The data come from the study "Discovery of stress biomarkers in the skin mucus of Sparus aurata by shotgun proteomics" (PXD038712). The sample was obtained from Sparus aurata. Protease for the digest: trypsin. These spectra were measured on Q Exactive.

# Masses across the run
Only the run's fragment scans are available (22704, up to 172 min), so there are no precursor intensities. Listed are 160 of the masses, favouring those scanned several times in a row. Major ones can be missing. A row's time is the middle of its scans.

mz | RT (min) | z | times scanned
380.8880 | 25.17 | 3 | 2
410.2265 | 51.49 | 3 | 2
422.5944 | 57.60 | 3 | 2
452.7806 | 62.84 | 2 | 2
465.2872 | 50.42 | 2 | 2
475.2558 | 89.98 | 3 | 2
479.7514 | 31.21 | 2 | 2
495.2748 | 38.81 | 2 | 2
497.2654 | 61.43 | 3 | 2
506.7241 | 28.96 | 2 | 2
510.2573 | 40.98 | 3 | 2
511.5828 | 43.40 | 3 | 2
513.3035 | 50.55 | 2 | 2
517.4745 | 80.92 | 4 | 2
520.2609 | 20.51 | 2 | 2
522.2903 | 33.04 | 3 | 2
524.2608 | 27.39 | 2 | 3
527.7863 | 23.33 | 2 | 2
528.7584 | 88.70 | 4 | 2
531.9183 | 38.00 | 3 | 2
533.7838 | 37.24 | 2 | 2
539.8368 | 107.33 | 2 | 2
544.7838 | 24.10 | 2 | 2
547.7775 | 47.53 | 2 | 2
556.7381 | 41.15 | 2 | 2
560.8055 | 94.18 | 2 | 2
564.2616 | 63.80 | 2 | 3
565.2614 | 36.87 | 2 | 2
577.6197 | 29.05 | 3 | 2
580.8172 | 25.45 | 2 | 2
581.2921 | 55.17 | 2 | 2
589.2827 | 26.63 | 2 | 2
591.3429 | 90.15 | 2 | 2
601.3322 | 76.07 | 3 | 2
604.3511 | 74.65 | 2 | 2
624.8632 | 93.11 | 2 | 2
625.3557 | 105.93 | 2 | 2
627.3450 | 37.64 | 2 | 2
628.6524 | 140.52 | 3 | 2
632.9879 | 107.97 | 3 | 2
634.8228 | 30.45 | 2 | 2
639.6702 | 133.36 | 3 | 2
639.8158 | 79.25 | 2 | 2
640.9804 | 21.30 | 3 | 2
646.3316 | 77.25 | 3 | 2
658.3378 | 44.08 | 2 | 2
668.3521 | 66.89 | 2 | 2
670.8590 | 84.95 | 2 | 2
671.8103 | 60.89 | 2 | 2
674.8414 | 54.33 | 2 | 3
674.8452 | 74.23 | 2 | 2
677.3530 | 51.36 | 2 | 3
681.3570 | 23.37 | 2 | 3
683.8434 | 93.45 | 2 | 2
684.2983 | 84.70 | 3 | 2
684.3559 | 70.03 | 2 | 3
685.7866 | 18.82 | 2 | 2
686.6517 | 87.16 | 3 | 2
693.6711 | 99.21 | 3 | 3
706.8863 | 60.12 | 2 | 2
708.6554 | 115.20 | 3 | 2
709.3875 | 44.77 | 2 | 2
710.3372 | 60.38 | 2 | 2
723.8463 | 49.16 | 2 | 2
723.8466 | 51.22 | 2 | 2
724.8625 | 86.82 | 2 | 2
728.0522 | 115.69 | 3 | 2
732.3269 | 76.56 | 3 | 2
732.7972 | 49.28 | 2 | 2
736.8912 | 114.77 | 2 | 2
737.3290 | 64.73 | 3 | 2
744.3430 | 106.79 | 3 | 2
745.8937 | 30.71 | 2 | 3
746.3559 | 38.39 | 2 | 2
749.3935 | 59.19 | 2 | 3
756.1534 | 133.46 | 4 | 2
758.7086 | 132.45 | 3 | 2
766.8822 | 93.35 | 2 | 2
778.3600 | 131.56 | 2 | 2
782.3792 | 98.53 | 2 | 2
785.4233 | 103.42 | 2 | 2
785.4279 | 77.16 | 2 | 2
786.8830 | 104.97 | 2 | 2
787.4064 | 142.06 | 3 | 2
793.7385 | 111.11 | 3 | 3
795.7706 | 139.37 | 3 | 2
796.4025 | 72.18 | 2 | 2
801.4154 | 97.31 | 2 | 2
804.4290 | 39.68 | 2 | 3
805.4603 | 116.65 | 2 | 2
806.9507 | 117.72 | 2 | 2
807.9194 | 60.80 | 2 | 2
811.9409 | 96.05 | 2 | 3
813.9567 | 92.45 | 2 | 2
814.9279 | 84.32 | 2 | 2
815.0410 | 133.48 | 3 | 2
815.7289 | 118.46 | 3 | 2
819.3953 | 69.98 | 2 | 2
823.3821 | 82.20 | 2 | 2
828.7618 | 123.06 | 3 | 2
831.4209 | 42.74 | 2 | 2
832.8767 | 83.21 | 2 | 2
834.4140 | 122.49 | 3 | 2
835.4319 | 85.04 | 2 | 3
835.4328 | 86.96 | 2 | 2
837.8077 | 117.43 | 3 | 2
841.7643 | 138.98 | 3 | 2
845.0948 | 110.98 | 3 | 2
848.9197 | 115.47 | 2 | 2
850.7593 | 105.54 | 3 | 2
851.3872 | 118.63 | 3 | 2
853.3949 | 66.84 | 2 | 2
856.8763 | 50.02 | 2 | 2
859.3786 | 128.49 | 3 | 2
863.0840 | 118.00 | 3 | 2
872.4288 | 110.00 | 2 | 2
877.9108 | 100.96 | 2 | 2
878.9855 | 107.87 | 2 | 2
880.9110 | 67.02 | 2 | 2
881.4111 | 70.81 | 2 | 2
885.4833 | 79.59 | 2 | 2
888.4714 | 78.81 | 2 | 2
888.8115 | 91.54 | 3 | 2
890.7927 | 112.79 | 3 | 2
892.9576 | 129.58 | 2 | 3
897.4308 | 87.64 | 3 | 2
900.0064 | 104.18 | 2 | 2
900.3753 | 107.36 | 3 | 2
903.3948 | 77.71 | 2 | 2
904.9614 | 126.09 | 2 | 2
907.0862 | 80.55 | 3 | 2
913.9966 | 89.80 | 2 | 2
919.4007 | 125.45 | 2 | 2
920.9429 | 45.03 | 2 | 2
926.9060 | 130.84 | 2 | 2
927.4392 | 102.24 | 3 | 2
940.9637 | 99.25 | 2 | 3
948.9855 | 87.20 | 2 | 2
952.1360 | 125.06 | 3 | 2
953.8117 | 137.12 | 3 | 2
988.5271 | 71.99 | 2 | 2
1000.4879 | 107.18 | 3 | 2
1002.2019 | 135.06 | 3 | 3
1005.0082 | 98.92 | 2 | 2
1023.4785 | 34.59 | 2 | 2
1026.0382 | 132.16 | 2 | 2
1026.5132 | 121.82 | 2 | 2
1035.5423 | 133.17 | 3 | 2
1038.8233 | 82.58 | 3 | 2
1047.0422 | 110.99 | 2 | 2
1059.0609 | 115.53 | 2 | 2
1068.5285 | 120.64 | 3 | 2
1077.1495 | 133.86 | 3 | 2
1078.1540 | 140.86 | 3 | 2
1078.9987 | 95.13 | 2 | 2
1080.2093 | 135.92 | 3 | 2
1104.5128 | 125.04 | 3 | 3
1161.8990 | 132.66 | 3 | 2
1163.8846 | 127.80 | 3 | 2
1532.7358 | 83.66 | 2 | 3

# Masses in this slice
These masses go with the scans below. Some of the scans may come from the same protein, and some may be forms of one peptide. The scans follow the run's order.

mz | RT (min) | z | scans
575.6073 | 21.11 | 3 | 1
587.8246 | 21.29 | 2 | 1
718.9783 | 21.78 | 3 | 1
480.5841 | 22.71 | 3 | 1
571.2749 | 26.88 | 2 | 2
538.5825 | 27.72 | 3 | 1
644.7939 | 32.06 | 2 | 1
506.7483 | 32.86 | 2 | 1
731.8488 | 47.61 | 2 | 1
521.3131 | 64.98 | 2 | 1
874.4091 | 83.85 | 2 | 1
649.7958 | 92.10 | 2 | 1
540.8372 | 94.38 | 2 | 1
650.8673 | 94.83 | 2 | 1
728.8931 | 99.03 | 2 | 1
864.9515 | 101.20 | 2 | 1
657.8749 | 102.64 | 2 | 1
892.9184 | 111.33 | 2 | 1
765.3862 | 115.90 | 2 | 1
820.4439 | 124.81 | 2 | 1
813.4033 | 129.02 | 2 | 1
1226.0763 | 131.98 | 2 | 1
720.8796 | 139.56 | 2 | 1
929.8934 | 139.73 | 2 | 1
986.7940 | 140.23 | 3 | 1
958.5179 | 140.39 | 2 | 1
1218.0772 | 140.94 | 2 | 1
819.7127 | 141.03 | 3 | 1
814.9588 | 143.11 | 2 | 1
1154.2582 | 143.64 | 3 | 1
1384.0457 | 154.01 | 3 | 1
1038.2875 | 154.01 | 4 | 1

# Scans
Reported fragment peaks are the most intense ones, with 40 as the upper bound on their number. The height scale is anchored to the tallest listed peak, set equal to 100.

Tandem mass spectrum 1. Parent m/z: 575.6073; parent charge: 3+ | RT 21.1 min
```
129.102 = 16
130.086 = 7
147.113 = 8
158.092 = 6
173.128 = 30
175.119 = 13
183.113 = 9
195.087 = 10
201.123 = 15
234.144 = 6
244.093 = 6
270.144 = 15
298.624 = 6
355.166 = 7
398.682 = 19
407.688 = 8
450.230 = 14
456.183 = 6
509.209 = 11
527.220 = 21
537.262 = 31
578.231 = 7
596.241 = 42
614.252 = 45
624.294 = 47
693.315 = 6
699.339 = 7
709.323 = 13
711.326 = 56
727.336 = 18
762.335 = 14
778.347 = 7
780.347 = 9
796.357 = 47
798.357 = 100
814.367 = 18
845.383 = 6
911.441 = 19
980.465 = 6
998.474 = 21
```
Possible sequences:
- AKHGSSSASLSSSSSTSR picked at isotope +1 | 90%
Source protein: Desmoplakin b (LOC115591463, A0A671W225)
Assignments:
158.092  y1-17
173.128  SL-28 internal
175.119  y1
183.113  b2-17
195.087  HG internal
201.123  SL internal
355.166  b8-17^2
398.682  b9-17^2
450.230  y4
537.262  y5
624.294  y6
693.315  y7-18
709.323  b8-17
711.326  y7
780.347  y8-18
796.357  b9-17
798.357  y8
911.441  y9
980.465  y10-18
998.474  y10

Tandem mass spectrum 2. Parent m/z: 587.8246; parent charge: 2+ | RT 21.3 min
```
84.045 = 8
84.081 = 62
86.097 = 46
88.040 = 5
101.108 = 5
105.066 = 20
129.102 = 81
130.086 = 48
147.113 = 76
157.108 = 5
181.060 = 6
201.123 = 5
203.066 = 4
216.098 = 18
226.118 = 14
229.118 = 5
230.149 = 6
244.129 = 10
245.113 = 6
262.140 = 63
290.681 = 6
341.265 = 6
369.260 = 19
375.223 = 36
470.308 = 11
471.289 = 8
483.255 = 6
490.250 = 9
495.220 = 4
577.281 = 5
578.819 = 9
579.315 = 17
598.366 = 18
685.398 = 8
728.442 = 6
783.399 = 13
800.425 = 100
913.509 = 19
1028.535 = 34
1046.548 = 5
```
Possible sequences:
- RVITQSDLDK | 99%
Source protein: Desmoplakin b (LOC115591463, A0A671W225)
Assignments:
84.045  immonium Q-17
84.081  immonium K-17
86.097  immonium L/I
88.040  immonium D
101.108  immonium K
129.102  y1-18
130.086  y1-17
147.113  y1
201.123  DL-28 internal
203.066  SD internal
216.098  QS internal
229.118  DL internal
244.129  y2-18
245.113  y2-17
262.140  y2
290.681  b5-18^2
341.265  a3
369.260  b3
375.223  y3
470.308  b4
490.250  y4
577.281  y5
578.819  p-18^2
579.315  p-17^2
598.366  b5
685.398  b6
783.399  b7-17
800.425  b7
913.509  b8
1028.535  b9

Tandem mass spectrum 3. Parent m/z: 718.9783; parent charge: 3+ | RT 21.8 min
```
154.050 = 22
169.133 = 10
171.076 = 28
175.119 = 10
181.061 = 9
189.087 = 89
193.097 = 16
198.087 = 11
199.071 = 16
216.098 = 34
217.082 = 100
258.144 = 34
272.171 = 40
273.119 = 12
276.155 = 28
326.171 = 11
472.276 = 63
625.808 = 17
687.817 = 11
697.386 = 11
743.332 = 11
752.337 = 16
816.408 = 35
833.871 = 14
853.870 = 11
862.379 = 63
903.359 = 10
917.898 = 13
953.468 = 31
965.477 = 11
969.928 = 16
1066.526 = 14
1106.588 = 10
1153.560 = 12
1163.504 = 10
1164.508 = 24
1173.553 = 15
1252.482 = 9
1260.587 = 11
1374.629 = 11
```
Possible sequences:
- SESQGYENSGYHSQEPVEK | 99%
Source protein: Calpain-1 catalytic subunit-like (LOC115565931, A0A671WT99)
Assignments:
189.087  a2
198.087  SQ-18 internal
199.071  b2-18
216.098  SQ internal
217.082  b2
258.144  y2-18
273.119  SQG internal
276.155  y2
326.171  EPV internal
472.276  y4
687.817  y12^2
743.332  y13-18^2
752.337  y13^2
816.408  y7
833.871  y14^2
853.870  y15-17^2
862.379  y15^2
917.898  y16-17^2
953.468  y8
969.928  y17^2
1173.553  y10
1260.587  y11
1374.629  y12

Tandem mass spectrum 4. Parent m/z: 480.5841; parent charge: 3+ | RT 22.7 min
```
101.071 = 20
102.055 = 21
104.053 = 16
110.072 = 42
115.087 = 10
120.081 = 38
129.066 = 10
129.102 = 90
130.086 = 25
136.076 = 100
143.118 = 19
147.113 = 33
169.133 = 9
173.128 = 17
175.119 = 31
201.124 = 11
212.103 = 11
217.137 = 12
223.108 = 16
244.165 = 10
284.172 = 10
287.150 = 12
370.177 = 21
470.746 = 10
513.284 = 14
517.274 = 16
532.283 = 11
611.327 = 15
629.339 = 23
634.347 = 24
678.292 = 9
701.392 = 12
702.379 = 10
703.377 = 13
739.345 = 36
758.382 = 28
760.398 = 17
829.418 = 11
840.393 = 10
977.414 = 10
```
Possible sequences:
- FRPIDEAAQQHK | 90%
Source protein: Tripartite motif containing 35-12 (A0A671XAA2)
Assignments:
101.071  immonium Q
102.055  immonium E
110.072  immonium H
120.081  immonium F
129.102  y1-18
130.086  y1-17
147.113  y1
284.172  y2
287.150  b2-17
611.327  y5
629.339  b5
758.382  b6
829.418  b7

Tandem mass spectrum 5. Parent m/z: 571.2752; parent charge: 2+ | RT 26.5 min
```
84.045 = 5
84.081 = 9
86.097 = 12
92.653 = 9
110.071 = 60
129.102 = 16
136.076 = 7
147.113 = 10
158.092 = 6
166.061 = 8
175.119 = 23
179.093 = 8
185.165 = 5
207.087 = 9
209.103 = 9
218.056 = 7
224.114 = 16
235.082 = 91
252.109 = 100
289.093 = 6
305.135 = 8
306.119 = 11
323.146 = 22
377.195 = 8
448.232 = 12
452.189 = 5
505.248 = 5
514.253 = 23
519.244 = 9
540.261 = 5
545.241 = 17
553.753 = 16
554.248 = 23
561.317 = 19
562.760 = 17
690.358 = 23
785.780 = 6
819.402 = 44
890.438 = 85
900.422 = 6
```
Possible sequences:
- NHAEELAAMR | 99%
Source protein: Keratin 97 (LOC115578798, A0A671TRP5) (or a close relative)
Assignments:
84.045  immonium E-18
86.097  immonium L/I
110.071  immonium H
158.092  y1-17
175.119  y1
209.103  HA internal
224.114  a2
235.082  b2-17
252.109  b2
305.135  b3-18
306.119  b3-17
323.146  b3
377.195  y3
448.232  y4
452.189  b4
505.248  y9-18^2
514.253  y9^2
561.317  y5
562.760  p-17^2
690.358  y6
819.402  y7
890.438  y8

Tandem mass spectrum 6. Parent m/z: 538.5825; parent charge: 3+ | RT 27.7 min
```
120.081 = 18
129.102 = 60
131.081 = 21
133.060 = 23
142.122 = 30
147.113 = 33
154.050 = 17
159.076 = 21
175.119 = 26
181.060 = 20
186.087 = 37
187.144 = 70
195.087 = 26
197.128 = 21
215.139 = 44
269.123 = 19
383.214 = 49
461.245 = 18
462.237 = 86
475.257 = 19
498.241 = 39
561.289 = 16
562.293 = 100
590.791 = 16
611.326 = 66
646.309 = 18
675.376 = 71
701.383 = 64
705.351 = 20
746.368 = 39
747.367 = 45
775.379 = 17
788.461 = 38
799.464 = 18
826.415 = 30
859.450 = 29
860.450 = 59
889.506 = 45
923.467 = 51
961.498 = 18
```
Possible sequences:
- ASM[+15.9949]QADAPSQLDHAR | 99%
Source protein: Apolipoprotein A-I (apoa1, O42175)
Assignments:
131.081  a2
159.076  b2
175.119  y1
383.214  y3
462.237  y8^2
498.241  y4
590.791  y11^2
611.326  y5
646.309  y12-17^2
826.415  y7
923.467  y8

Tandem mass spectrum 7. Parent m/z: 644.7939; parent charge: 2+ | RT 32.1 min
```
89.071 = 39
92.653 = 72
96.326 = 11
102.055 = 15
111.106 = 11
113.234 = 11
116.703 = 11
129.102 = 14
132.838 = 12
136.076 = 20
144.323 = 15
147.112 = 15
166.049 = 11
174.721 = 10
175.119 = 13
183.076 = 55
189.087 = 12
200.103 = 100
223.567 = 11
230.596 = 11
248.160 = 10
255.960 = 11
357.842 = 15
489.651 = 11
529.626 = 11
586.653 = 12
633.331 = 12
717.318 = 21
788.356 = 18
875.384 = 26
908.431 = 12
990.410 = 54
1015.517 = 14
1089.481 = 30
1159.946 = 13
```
Possible sequences:
- AQVDSAYEYSR | 99%
Source protein: Eosinophil peroxidase-like (LOC115581872, A0A671V1D3)
Assignments:
102.055  immonium E
136.076  immonium Y
175.119  y1
183.076  b2-17
200.103  b2
717.318  y5
788.356  y6
875.384  y7
990.410  y8
1089.481  y9

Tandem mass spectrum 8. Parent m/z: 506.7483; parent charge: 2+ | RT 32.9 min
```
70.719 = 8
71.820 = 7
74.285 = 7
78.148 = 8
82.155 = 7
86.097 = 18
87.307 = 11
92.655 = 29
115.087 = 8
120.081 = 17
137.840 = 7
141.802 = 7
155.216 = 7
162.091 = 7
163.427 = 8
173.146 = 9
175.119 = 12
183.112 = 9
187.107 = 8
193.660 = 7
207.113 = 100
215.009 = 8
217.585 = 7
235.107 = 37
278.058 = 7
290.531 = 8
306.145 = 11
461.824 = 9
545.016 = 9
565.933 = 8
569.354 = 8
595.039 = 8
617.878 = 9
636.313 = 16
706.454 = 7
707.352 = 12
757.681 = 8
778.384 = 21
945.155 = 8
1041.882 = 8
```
Possible sequences:
- SFAASTC[+57.0215]IR | 99%
Source protein: Metalloendopeptidase (LOC115580129, A0A671UL10)
Assignments:
86.097  immonium L/I
120.081  immonium F
175.119  y1
207.113  a2
235.107  b2
306.145  b3
636.313  y5
707.352  y6
778.384  y7

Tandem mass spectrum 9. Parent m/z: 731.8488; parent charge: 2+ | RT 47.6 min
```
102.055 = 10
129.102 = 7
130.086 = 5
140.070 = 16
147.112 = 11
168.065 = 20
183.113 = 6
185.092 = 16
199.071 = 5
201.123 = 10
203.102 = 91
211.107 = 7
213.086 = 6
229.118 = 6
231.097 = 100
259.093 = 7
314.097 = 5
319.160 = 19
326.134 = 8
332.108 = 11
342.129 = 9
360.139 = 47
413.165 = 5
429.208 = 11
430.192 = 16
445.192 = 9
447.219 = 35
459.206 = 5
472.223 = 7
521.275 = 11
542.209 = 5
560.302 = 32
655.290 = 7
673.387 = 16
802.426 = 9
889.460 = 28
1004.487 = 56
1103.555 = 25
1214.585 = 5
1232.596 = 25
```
Possible sequences:
- TEEVDSEIIQGDK | 99%
Source protein: Keratin 97 (LOC115578798, A0A671TRP5) (or a close relative)
Assignments:
102.055  immonium E
129.102  y1-18
130.086  y1-17
147.112  y1
201.123  EV-28 internal
203.102  a2
211.107  EV-18 internal
213.086  b2-18
229.118  EV internal
231.097  b2
259.093  EE internal
314.097  DSE-18 internal
319.160  y3
332.108  DSE internal
342.129  b3-18
360.139  b3
429.208  y4-18
430.192  y4-17
445.192  DSEI internal
447.219  y4
459.206  b4
560.302  y5
673.387  y6
802.426  y7
889.460  y8
1004.487  y9
1103.555  y10
1214.585  y11-18
1232.596  y11

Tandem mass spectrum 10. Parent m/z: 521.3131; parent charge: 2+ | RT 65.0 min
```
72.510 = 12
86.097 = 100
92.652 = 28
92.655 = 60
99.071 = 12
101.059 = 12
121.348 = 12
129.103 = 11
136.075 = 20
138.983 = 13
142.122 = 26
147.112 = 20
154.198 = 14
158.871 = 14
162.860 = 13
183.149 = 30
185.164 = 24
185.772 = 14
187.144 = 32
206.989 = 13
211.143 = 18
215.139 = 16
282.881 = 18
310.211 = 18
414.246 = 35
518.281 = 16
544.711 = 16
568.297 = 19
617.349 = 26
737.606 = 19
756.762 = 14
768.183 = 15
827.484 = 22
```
Possible sequences:
- ITPLVEEIK | 99%
Source protein: Apolipoprotein A-I (apoa1, O42175)
Assignments:
86.097  immonium L/I
129.103  y1-18
147.112  y1
187.144  a2
215.139  b2
310.211  PLV internal
414.246  y7^2
518.281  y4
568.297  PLVEE internal
617.349  y5
827.484  y7

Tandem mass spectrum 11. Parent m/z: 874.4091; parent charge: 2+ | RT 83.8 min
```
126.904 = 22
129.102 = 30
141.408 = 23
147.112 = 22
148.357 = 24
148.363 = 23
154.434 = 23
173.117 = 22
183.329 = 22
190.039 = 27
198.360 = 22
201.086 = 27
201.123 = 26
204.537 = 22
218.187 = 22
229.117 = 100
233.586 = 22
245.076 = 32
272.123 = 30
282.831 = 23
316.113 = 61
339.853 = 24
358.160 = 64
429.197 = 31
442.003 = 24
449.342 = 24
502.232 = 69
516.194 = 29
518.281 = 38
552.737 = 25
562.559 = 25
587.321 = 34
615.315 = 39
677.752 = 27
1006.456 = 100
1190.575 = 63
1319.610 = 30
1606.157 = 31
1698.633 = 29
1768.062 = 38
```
Possible sequences:
- IDEAEALTEEELEEK | 99%
Source protein: SNF2 related chromatin remodeling ATPase 5 (SMARCA1, A0A671UXN3)
Assignments:
129.102  y1-18
147.112  y1
201.123  a2
229.117  b2
272.123  AEA internal
316.113  DEA internal
358.160  b3
429.197  b4
518.281  y4
1006.456  y8
1190.575  y10
1319.610  y11

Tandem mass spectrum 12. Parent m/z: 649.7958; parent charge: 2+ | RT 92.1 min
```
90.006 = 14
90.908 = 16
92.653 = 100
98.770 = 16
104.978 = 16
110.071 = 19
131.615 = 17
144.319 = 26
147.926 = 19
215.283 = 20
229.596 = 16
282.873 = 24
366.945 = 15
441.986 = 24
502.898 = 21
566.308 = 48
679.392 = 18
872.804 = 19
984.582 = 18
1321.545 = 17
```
Possible sequences:
- NSEEC[+57.0215]IPFFR | 60%
Source protein: Eosinophil peroxidase-like (LOC115581872, A0A671V1D3), if the peptide is right
Assignments:
566.308  y4
679.392  y5

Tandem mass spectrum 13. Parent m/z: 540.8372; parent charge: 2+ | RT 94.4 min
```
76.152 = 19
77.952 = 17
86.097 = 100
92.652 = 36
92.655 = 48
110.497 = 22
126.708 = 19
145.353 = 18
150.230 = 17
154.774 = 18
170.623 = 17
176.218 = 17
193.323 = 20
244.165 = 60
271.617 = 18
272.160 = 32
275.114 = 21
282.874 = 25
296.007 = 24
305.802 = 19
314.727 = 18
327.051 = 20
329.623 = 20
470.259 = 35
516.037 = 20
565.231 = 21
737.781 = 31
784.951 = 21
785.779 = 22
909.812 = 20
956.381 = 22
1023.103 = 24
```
Possible sequences:
- TGLLLLPEPK | 90%
Source protein: Desmoplakin b (LOC115591463, A0A671W225)
Assignments:
86.097  immonium L/I
244.165  y2
272.160  b3
470.259  y4

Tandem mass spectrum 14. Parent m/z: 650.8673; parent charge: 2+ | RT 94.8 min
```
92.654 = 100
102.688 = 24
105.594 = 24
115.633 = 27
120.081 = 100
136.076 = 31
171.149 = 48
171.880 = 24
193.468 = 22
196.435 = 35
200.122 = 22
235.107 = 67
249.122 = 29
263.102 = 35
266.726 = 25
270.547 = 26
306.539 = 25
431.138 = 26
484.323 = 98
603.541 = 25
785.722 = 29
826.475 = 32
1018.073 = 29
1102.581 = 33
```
Possible sequences:
- VVFEGGLDPIVR | 90%
Source protein: Eosinophil peroxidase-like (LOC115581872, A0A671V1D3)
Assignments:
120.081  immonium F
171.149  a2
484.323  y4
826.475  y8
1102.581  y10

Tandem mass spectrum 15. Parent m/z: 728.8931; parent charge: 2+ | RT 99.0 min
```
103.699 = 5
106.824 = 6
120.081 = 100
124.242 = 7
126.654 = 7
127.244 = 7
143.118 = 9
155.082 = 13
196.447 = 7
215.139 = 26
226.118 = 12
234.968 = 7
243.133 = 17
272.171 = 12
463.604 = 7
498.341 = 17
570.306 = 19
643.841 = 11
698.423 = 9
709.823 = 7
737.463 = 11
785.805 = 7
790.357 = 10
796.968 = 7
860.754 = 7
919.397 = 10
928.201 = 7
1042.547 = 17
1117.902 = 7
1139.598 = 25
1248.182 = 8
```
Possible sequences:
- VAFPGATDAELLPR | 90%
Source protein: ArfGAP with dual PH domains 1 (zgc:92360, A0A671U8X1)
Assignments:
120.081  immonium F
143.118  a2
155.082  PG internal
215.139  EL-28 internal
226.118  PGA internal
243.133  EL internal
272.171  y2
498.341  y4
570.306  y11^2
643.841  y12^2
698.423  y6
1042.547  y10
1139.598  y11

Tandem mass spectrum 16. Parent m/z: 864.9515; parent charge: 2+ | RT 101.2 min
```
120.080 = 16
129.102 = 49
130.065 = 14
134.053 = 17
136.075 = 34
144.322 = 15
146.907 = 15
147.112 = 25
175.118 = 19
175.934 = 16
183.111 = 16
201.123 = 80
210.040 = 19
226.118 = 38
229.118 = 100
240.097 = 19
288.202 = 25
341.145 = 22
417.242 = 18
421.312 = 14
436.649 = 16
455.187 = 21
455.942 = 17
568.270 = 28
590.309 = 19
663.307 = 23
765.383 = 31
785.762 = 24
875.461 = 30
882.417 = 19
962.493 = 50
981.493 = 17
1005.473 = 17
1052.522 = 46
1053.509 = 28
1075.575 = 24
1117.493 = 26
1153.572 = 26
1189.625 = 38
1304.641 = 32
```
Possible sequences:
- AKPQDNLSVIMDEIR | 98%
Source protein: Keratin 97 (LOC115578798, A0A671TRP5) (or a close relative)
Assignments:
175.118  y1
183.111  b2-17
288.202  y2
341.145  PQD internal
417.242  y3
455.187  PQDN internal
568.270  PQDNL internal
590.309  b11-18^2
663.307  y5
765.383  y13^2
875.461  y7
962.493  y8
1075.575  y9
1189.625  y10
1304.641  y11

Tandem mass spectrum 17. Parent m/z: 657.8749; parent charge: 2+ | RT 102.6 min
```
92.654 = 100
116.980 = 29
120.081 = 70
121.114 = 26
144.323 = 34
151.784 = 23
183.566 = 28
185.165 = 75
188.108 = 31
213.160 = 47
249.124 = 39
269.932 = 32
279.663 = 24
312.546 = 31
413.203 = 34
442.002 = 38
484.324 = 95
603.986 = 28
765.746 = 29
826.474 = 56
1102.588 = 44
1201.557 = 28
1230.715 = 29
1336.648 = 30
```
Possible sequences:
- VIFEGGLDPIVR | 90%
Source protein: a variant or close relative of Eosinophil peroxidase-like (LOC115581872, A0A671V1D3)
Assignments:
120.081  immonium F
185.165  a2
213.160  b2
484.324  y4
826.474  y8
1102.588  y10

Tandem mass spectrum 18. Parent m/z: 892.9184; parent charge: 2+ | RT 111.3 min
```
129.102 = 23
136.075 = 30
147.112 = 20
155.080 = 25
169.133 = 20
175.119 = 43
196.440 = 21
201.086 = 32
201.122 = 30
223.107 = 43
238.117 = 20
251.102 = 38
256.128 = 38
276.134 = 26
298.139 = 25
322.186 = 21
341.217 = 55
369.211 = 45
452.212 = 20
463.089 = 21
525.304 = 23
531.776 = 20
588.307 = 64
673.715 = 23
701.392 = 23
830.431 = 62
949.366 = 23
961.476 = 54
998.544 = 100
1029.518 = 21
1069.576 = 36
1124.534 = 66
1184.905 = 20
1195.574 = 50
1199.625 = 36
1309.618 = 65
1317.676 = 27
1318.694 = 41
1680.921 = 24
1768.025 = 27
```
Possible sequences:
- EAFQNAYMELGGLGER | 99%
Source protein: Sodium/potassium-transporting ATPase subunit alpha (atp1a3b, A0A671Z125)
Assignments:
136.075  immonium Y
175.119  y1
201.086  b2
341.217  LGGL internal
588.307  y6
701.392  y7
830.431  y8
961.476  y9
1124.534  y10
1195.574  y11
1309.618  y12

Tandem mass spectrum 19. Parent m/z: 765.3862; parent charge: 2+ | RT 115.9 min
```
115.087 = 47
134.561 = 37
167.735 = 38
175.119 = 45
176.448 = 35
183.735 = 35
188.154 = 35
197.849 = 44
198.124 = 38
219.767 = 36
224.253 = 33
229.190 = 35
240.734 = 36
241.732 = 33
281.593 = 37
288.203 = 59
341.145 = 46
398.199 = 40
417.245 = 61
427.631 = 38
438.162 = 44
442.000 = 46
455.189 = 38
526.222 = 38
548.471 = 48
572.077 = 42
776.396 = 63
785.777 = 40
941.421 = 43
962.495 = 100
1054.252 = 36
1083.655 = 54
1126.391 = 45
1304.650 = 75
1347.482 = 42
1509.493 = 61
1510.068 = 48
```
Relative to scan 16, the neutral mass is about 199.13 Da lighter. Recurring here: that scan's y1, y2, y3, y8 and y11.
Possible sequences:
- PQDNLSVIMDEIR | 99%
Source protein: Keratin 97 (LOC115578798, A0A671TRP5) (or a close relative)
Assignments:
175.119  y1
198.124  a2
288.203  y2
341.145  b3
417.245  y3
438.162  b4-17
455.189  b4
776.396  y6
962.495  y8
1304.650  y11

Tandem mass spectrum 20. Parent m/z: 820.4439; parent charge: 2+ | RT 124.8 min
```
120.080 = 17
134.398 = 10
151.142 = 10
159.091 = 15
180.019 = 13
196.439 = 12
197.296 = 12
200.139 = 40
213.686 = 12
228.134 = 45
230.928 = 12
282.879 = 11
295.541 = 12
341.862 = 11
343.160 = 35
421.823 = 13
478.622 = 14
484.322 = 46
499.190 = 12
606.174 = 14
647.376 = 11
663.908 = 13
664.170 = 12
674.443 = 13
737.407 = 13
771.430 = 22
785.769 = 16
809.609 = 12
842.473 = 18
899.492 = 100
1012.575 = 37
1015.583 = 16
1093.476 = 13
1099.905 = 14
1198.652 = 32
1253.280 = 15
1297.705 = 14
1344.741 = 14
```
Possible sequences:
- NIDVWLGAASEPLVR | 99%
Source protein: Eosinophil peroxidase-like (LOC115581872, A0A671V1D3)
Assignments:
159.091  immonium W
200.139  a2
228.134  b2
343.160  b3
484.322  y4
771.430  y7
842.473  y8
899.492  y9
1012.575  y10
1198.652  y11

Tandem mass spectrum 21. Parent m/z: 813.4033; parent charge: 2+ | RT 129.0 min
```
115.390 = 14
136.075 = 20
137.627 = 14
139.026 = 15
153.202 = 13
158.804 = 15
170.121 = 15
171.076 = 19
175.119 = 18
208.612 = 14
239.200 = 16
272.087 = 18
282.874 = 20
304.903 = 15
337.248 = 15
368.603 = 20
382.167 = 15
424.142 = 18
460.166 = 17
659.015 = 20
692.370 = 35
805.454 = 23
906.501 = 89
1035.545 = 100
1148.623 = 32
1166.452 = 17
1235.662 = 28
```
Possible sequences:
- DSSTSLETIQEFIR | 99%
Source protein: N-acylneuraminate cytidylyltransferase (CMAS, A0A671VEP5)
Assignments:
175.119  y1
272.087  b3-18
460.166  b5-18
692.370  y5
805.454  y6
906.501  y7
1035.545  y8
1148.623  y9
1235.662  y10

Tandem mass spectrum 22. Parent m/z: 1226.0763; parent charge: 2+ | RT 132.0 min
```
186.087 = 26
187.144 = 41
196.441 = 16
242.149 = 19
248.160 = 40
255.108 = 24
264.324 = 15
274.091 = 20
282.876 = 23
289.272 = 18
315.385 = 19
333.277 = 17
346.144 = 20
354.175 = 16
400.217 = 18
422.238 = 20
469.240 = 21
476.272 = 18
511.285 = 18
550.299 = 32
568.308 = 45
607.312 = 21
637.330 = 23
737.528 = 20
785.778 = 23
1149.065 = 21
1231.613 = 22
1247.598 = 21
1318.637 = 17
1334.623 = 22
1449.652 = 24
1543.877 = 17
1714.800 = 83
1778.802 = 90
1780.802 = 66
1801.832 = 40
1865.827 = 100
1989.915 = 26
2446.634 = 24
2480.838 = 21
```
Possible sequences:
- TLQGSVSPM[+15.9949]TDSFYNTVMEVTK | 85%
- TLQGSVSPMTDSFYNTVM[+15.9949]EVTK | 5%
Source protein: Apolipoprotein A-I (apoa1, O42175)
Assignments (top candidate):
187.144  a2
248.160  y2
346.144  PM[+15.9949]T internal
400.217  b4
469.240  b5-18
476.272  y4
568.308  b6-18
607.312  y5
1231.613  y10
1318.637  y11
1714.800  y15-64
1778.802  y15
1801.832  y16-64
1865.827  y16

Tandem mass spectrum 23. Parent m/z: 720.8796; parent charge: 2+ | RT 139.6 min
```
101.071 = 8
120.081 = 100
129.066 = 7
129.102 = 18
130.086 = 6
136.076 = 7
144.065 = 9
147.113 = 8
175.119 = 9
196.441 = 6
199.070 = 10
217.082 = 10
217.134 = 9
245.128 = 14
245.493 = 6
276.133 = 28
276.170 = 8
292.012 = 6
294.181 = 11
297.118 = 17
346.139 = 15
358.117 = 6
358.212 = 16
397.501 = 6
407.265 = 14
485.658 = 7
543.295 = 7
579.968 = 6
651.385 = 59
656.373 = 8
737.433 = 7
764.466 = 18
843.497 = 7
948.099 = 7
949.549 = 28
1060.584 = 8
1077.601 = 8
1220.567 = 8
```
Possible sequences:
- DTFQGQLPFLFK | 99%
Source protein: Mannose-6-phosphate isomerase (MPI, A0A671X7M3)
Assignments:
101.071  immonium Q
120.081  immonium F
129.102  y1-18
130.086  y1-17
147.113  y1
199.070  b2-18
217.082  b2
217.134  PF-28 internal
245.128  PF internal
276.133  FQ internal
276.170  y2-18
294.181  y2
346.139  b3-18
358.212  LPF internal
407.265  y3
651.385  y5
764.466  y6
949.549  y8
1060.584  y9-17
1077.601  y9

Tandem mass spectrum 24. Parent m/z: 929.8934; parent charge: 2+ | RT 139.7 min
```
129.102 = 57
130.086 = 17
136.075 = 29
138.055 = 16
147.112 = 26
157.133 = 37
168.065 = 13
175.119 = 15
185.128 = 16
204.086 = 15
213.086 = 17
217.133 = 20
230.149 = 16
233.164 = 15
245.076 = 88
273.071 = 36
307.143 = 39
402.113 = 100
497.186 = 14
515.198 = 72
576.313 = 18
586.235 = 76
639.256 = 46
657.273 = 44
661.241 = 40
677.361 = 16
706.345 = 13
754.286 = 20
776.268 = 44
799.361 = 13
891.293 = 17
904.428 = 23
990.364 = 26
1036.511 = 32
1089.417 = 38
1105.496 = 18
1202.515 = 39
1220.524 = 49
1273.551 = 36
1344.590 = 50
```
Possible sequences: not identified

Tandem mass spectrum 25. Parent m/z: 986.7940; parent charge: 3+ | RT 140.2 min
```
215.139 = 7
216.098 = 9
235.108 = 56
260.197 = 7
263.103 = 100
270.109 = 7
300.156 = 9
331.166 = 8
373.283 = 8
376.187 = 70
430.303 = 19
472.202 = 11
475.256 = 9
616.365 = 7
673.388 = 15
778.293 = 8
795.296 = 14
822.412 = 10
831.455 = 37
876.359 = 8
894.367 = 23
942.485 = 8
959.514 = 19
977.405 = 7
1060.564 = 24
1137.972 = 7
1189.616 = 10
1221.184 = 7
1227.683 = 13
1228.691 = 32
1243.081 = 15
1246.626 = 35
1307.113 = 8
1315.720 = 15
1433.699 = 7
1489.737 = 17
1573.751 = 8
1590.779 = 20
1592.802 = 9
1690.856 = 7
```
Possible sequences:
- DFIVPSGTEC[+57.0215]YVTGWGETQGTGGEGILK | 90%
Source protein: Plasminogen (PLG, A0A671V3J7)
Assignments:
216.098  GTG internal
235.108  a2
260.197  y2
263.103  b2
300.156  EGI internal
373.283  y3
376.187  b3
430.303  y4
472.202  PSGTE internal
475.256  b4
616.365  y6
673.388  y7
831.455  y9
942.485  y10-17
959.514  y10
1060.564  y11
1189.616  y12
1246.626  y13
1489.737  y15
1573.751  y16-17
1590.779  y16

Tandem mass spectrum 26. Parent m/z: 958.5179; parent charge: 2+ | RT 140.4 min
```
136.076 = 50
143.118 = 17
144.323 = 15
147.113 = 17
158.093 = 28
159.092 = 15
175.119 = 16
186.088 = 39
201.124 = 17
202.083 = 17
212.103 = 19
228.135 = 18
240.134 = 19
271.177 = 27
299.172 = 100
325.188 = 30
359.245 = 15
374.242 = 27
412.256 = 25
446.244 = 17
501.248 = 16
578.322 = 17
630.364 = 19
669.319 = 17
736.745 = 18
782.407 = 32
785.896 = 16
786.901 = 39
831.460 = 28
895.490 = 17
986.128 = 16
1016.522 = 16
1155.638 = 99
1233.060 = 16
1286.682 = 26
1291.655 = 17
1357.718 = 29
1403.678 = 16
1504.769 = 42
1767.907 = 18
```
Possible sequences:
- NALLFAMPNISQEIINK | 99%
Source protein: T-cell-specific guanine nucleotide triphosphate-binding protein 1-like (LOC115584877, A0A671U4N0)
Assignments:
147.113  y1
158.093  a2
186.088  b2
201.124  IS internal
212.103  PN internal
228.135  NI internal
271.177  a3
299.172  b3
325.188  PNI internal
374.242  y3
412.256  b4
578.322  y10^2
630.364  b6
669.319  PNISQE internal
831.460  y7
1155.638  y10
1286.682  y11
1357.718  y12

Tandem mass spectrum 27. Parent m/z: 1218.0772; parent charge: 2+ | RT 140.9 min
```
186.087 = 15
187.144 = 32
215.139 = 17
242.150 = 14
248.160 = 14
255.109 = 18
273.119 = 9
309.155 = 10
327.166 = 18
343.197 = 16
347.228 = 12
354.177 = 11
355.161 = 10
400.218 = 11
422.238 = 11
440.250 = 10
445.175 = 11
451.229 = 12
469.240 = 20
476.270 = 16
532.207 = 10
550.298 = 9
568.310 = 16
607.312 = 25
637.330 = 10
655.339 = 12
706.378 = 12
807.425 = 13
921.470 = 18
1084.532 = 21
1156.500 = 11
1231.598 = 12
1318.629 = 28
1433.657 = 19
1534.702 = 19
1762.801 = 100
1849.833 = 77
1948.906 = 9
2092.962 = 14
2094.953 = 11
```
Compared with scan 22, this peptide measures about 16.00 Da lighter. Shared peaks include that scan's b4, y2, y4, y5, y10 and y11. Shifted by that mass: that scan's y15 to 1762.801, y16 to 1849.833.
Possible sequences:
- TLQGSVSPMTDSFYNTVMEVTK | 99%
Source protein: Apolipoprotein A-I (apoa1, O42175)
Assignments:
186.087  QG internal
187.144  a2
215.139  b2
242.150  LQ internal
248.160  y2
255.109  QGS-18 internal
273.119  QGS internal
343.197  b3
347.228  y3
400.218  b4
445.175  PMTD internal
469.240  b5-18
476.270  y4
532.207  PMTDS internal
568.310  b6-18
607.312  y5
655.339  b7-18
706.378  y6
807.425  y7
921.470  y8
1084.532  y9
1231.598  y10
1318.629  y11
1433.657  y12
1534.702  y13
1762.801  y15
1849.833  y16
1948.906  y17
2092.962  y19

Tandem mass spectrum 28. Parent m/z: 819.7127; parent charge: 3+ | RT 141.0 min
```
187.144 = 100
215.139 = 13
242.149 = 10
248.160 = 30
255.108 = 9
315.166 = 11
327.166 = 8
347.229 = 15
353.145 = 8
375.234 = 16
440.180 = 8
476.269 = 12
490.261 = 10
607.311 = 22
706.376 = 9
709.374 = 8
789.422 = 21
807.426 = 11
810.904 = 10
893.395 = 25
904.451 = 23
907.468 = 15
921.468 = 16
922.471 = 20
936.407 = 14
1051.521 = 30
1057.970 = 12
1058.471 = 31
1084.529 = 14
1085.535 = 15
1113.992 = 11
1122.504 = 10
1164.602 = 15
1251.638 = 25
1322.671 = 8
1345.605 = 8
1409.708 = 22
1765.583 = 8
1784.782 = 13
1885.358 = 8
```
Relative to scan 27, the neutral mass is about 21.98 Da heavier. The peaks in common include that scan's y2, y3, y4, y5, y6, y7, y8 and y9. Shifted by that mass: that scan's y15 to 1784.782.
Possible sequences:
- TLQGSVSPMTDSFYNTVMEVTK and a sodium ion in place of a proton (+21.982 Da), position not fixed by the fragments | 90%
Source protein: Apolipoprotein A-I (apoa1, O42175)
Assignments:
187.144  a2
215.139  b2
242.149  LQ internal
248.160  y2
315.166  NTV internal
347.229  y3
476.269  y4
607.311  y5
706.376  y6
789.422  y7-18
807.426  y7
904.451  y8-17
921.468  y8
936.407  y16^2
1057.970  y19^2
1084.529  y9
1085.535  y9+i
1784.782  y15

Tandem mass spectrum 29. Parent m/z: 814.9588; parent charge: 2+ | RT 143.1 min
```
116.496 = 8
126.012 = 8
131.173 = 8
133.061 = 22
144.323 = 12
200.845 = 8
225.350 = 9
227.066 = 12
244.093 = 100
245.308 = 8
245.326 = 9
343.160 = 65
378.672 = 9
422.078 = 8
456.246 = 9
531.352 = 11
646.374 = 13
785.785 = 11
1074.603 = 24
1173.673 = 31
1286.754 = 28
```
Possible sequences:
- DQVLVTDLVDASLLK | 90%
Source protein: Desmoplakin b (LOC115591463, A0A671W225)
Assignments:
227.066  b2-17
244.093  b2
343.160  b3
456.246  b4
531.352  y5
646.374  y6
1074.603  y10
1173.673  y11
1286.754  y12

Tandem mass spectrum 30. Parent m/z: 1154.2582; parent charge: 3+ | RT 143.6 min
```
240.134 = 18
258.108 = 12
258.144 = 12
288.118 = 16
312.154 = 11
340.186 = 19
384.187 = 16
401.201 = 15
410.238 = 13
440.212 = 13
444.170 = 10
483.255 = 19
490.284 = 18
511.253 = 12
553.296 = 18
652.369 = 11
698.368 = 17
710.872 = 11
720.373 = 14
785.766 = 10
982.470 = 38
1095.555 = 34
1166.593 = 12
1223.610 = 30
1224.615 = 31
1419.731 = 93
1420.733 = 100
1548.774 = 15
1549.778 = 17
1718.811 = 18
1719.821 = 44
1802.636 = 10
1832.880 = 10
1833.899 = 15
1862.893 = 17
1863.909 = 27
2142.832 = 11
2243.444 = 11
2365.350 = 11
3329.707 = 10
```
Possible sequences:
- NISSVSISLASPIETVGEQEPVGAIFDTETLEK | 90%
Source protein: Desmoplakin b (LOC115591463, A0A671W225)
Assignments:
258.144  y2-18
340.186  PIE internal
384.187  b4-18
444.170  GEQE internal
483.255  b5-18
490.284  y4
720.373  y6
982.470  y8
1095.555  y9
1166.593  y10
1223.610  y11
1224.615  y11+i
1419.731  y13
1420.733  y13+i
1548.774  y14
1549.778  y14+i
1862.893  y17
1863.909  y17+i

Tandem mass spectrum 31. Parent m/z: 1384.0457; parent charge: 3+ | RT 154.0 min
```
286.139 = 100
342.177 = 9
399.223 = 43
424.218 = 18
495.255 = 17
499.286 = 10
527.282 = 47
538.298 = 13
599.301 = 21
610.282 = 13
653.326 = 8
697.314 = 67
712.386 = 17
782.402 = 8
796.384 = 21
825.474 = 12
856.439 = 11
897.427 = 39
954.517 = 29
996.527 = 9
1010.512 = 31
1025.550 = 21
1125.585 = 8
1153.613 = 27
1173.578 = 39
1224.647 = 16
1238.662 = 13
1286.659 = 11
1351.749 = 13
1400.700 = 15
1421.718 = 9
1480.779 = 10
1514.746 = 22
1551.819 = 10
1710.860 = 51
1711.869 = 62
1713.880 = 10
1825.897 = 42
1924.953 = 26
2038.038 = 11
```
Possible sequences:
- DGLLQPGTTLELLEAQAASGFIVDPVNNLYLTVSDAYNK | 99%
Source protein: Desmoplakin b (LOC115591463, A0A671W225)
Assignments:
286.139  b3
342.177  NNL internal
399.223  b4
424.218  y3
495.255  y4
499.286  a5
527.282  b5
538.298  PVNNL internal
599.301  PGTTLE internal
610.282  y5
697.314  y6
782.402  b8
796.384  y7
897.427  y8
996.527  b10
1010.512  y9
1125.585  b11
1173.578  y10
1238.662  b12
1286.659  y11
1351.749  b13
1400.700  y12
1480.779  b14
1514.746  y13
1551.819  b15
1710.860  y15
1711.869  y15+i
1825.897  y16
1924.953  y17
2038.038  y18

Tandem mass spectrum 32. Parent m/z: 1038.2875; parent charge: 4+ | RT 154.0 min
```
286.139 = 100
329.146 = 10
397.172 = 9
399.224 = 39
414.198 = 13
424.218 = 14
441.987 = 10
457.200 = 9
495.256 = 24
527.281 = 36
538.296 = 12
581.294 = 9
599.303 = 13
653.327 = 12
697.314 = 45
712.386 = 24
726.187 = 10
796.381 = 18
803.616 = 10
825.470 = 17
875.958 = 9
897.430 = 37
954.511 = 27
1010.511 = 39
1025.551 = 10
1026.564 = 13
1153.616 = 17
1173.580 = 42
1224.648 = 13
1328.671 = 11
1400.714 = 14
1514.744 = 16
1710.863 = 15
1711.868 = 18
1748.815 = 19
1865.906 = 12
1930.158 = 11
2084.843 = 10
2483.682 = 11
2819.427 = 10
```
Same neutral mass as scan 31, at another charge and at about the same time. The peaks in common include scan 31's y6, y7, y8, y9, y10, y12, y13 and y15.
Possible sequences:
- DGLLQPGTTLELLEAQAASGFIVDPVNNLYLTVSDAYNK | 90%
Source protein: Desmoplakin b (LOC115591463, A0A671W225)
Assignments:
286.139  b3
329.146  EAQ internal
399.224  b4
424.218  y3
495.256  y4
527.281  b5
538.296  PVNNL internal
599.303  PGTTLE internal
697.314  y6
796.381  y7
897.430  y8
1010.511  y9
1173.580  y10
1400.714  y12
1514.744  y13
1710.863  y15
1711.868  y15+i

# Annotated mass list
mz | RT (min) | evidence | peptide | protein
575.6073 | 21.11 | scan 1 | AKHGSSSASLSSSSSTSR picked at isotope +1 | Desmoplakin b (A0A671W225)
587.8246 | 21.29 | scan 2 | RVITQSDLDK | Desmoplakin b (A0A671W225)
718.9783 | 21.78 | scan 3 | SESQGYENSGYHSQEPVEK | Calpain-1 catalytic subunit-like (A0A671WT99)
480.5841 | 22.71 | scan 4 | FRPIDEAAQQHK | Tripartite motif containing 35-12 (A0A671XAA2)
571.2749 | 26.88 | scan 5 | NHAEELAAMR | Keratin 97 (A0A671TRP5) (or a close relative)
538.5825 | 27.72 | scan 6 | ASM[+15.9949]QADAPSQLDHAR | apoa1
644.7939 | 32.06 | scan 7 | AQVDSAYEYSR | Eosinophil peroxidase-like (A0A671V1D3)
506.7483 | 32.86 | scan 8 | SFAASTC[+57.0215]IR | Metalloendopeptidase (A0A671UL10)
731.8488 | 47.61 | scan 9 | TEEVDSEIIQGDK | Keratin 97 (A0A671TRP5) (or a close relative)
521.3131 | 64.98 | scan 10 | ITPLVEEIK | apoa1
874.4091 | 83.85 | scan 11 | IDEAEALTEEELEEK | SMARCA1
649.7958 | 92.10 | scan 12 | NSEEC[+57.0215]IPFFR (uncertain) | Eosinophil peroxidase-like (A0A671V1D3), if the peptide is right
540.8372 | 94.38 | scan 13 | TGLLLLPEPK | Desmoplakin b (A0A671W225)
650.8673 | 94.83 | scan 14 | VVFEGGLDPIVR | Eosinophil peroxidase-like (A0A671V1D3)
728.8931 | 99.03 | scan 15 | VAFPGATDAELLPR | ArfGAP with dual PH domains 1 (A0A671U8X1)
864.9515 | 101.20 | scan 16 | AKPQDNLSVIMDEIR | Keratin 97 (A0A671TRP5) (or a close relative)
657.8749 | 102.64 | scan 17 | VIFEGGLDPIVR | a variant or close relative of Eosinophil peroxidase-like (A0A671V1D3)
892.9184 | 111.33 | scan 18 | EAFQNAYMELGGLGER | atp1a3b
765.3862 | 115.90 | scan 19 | PQDNLSVIMDEIR | Keratin 97 (A0A671TRP5) (or a close relative)
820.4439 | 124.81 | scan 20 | NIDVWLGAASEPLVR | Eosinophil peroxidase-like (A0A671V1D3)
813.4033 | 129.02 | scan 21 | DSSTSLETIQEFIR | CMAS
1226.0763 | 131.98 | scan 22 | TLQGSVSPM[+15.9949]TDSFYNTVMEVTK (site uncertain) | apoa1
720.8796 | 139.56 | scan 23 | DTFQGQLPFLFK | MPI
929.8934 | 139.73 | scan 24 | unknown | -
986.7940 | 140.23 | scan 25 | DFIVPSGTEC[+57.0215]YVTGWGETQGTGGEGILK | PLG
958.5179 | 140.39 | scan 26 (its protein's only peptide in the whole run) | NALLFAMPNISQEIINK | T-cell-specific guanine nucleotide triphosphate-binding protein 1-like (A0A671U4N0) (rests on one peptide)
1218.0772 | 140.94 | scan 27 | TLQGSVSPMTDSFYNTVMEVTK | apoa1
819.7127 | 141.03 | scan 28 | TLQGSVSPMTDSFYNTVMEVTK with a sodium ion in place of a proton (+21.982 Da) (unlocalised) | apoa1
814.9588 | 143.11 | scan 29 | DQVLVTDLVDASLLK | Desmoplakin b (A0A671W225)
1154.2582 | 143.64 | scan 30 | NISSVSISLASPIETVGEQEPVGAIFDTETLEK | Desmoplakin b (A0A671W225)
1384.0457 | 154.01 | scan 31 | DGLLQPGTTLELLEAQAASGFIVDPVNNLYLTVSDAYNK | Desmoplakin b (A0A671W225)
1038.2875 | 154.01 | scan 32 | DGLLQPGTTLELLEAQAASGFIVDPVNNLYLTVSDAYNK | Desmoplakin b (A0A671W225)

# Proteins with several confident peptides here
- Scans 1, 2, 13, 29, 30, 31 and 32: 6 peptides of Desmoplakin b (LOC115591463, A0A671W225). These scans cover residues 3870-3879, 3889-3903, 3954-3992, 4210-4219, 4238-4255 and 4402-4434 of its 4676 residues.
- Scans 5, 9, 16 and 19: 4 peptides of Keratin 97 (LOC115578798, A0A671TRP5). These scans cover residues 204-213, 227-241 and 417-429 of its 430 residues.
- Scans 6, 10, 22, 27 and 28: 3 peptides of Apolipoprotein A-I (apoa1, O42175). These scans cover residues 19-33, 79-100 and 235-243 of its 260 residues.
- Scans 7, 14, 17 and 20: 4 peptides of Eosinophil peroxidase-like (LOC115581872, A0A671V1D3) or of its close relatives. Scan 12 may belong here too.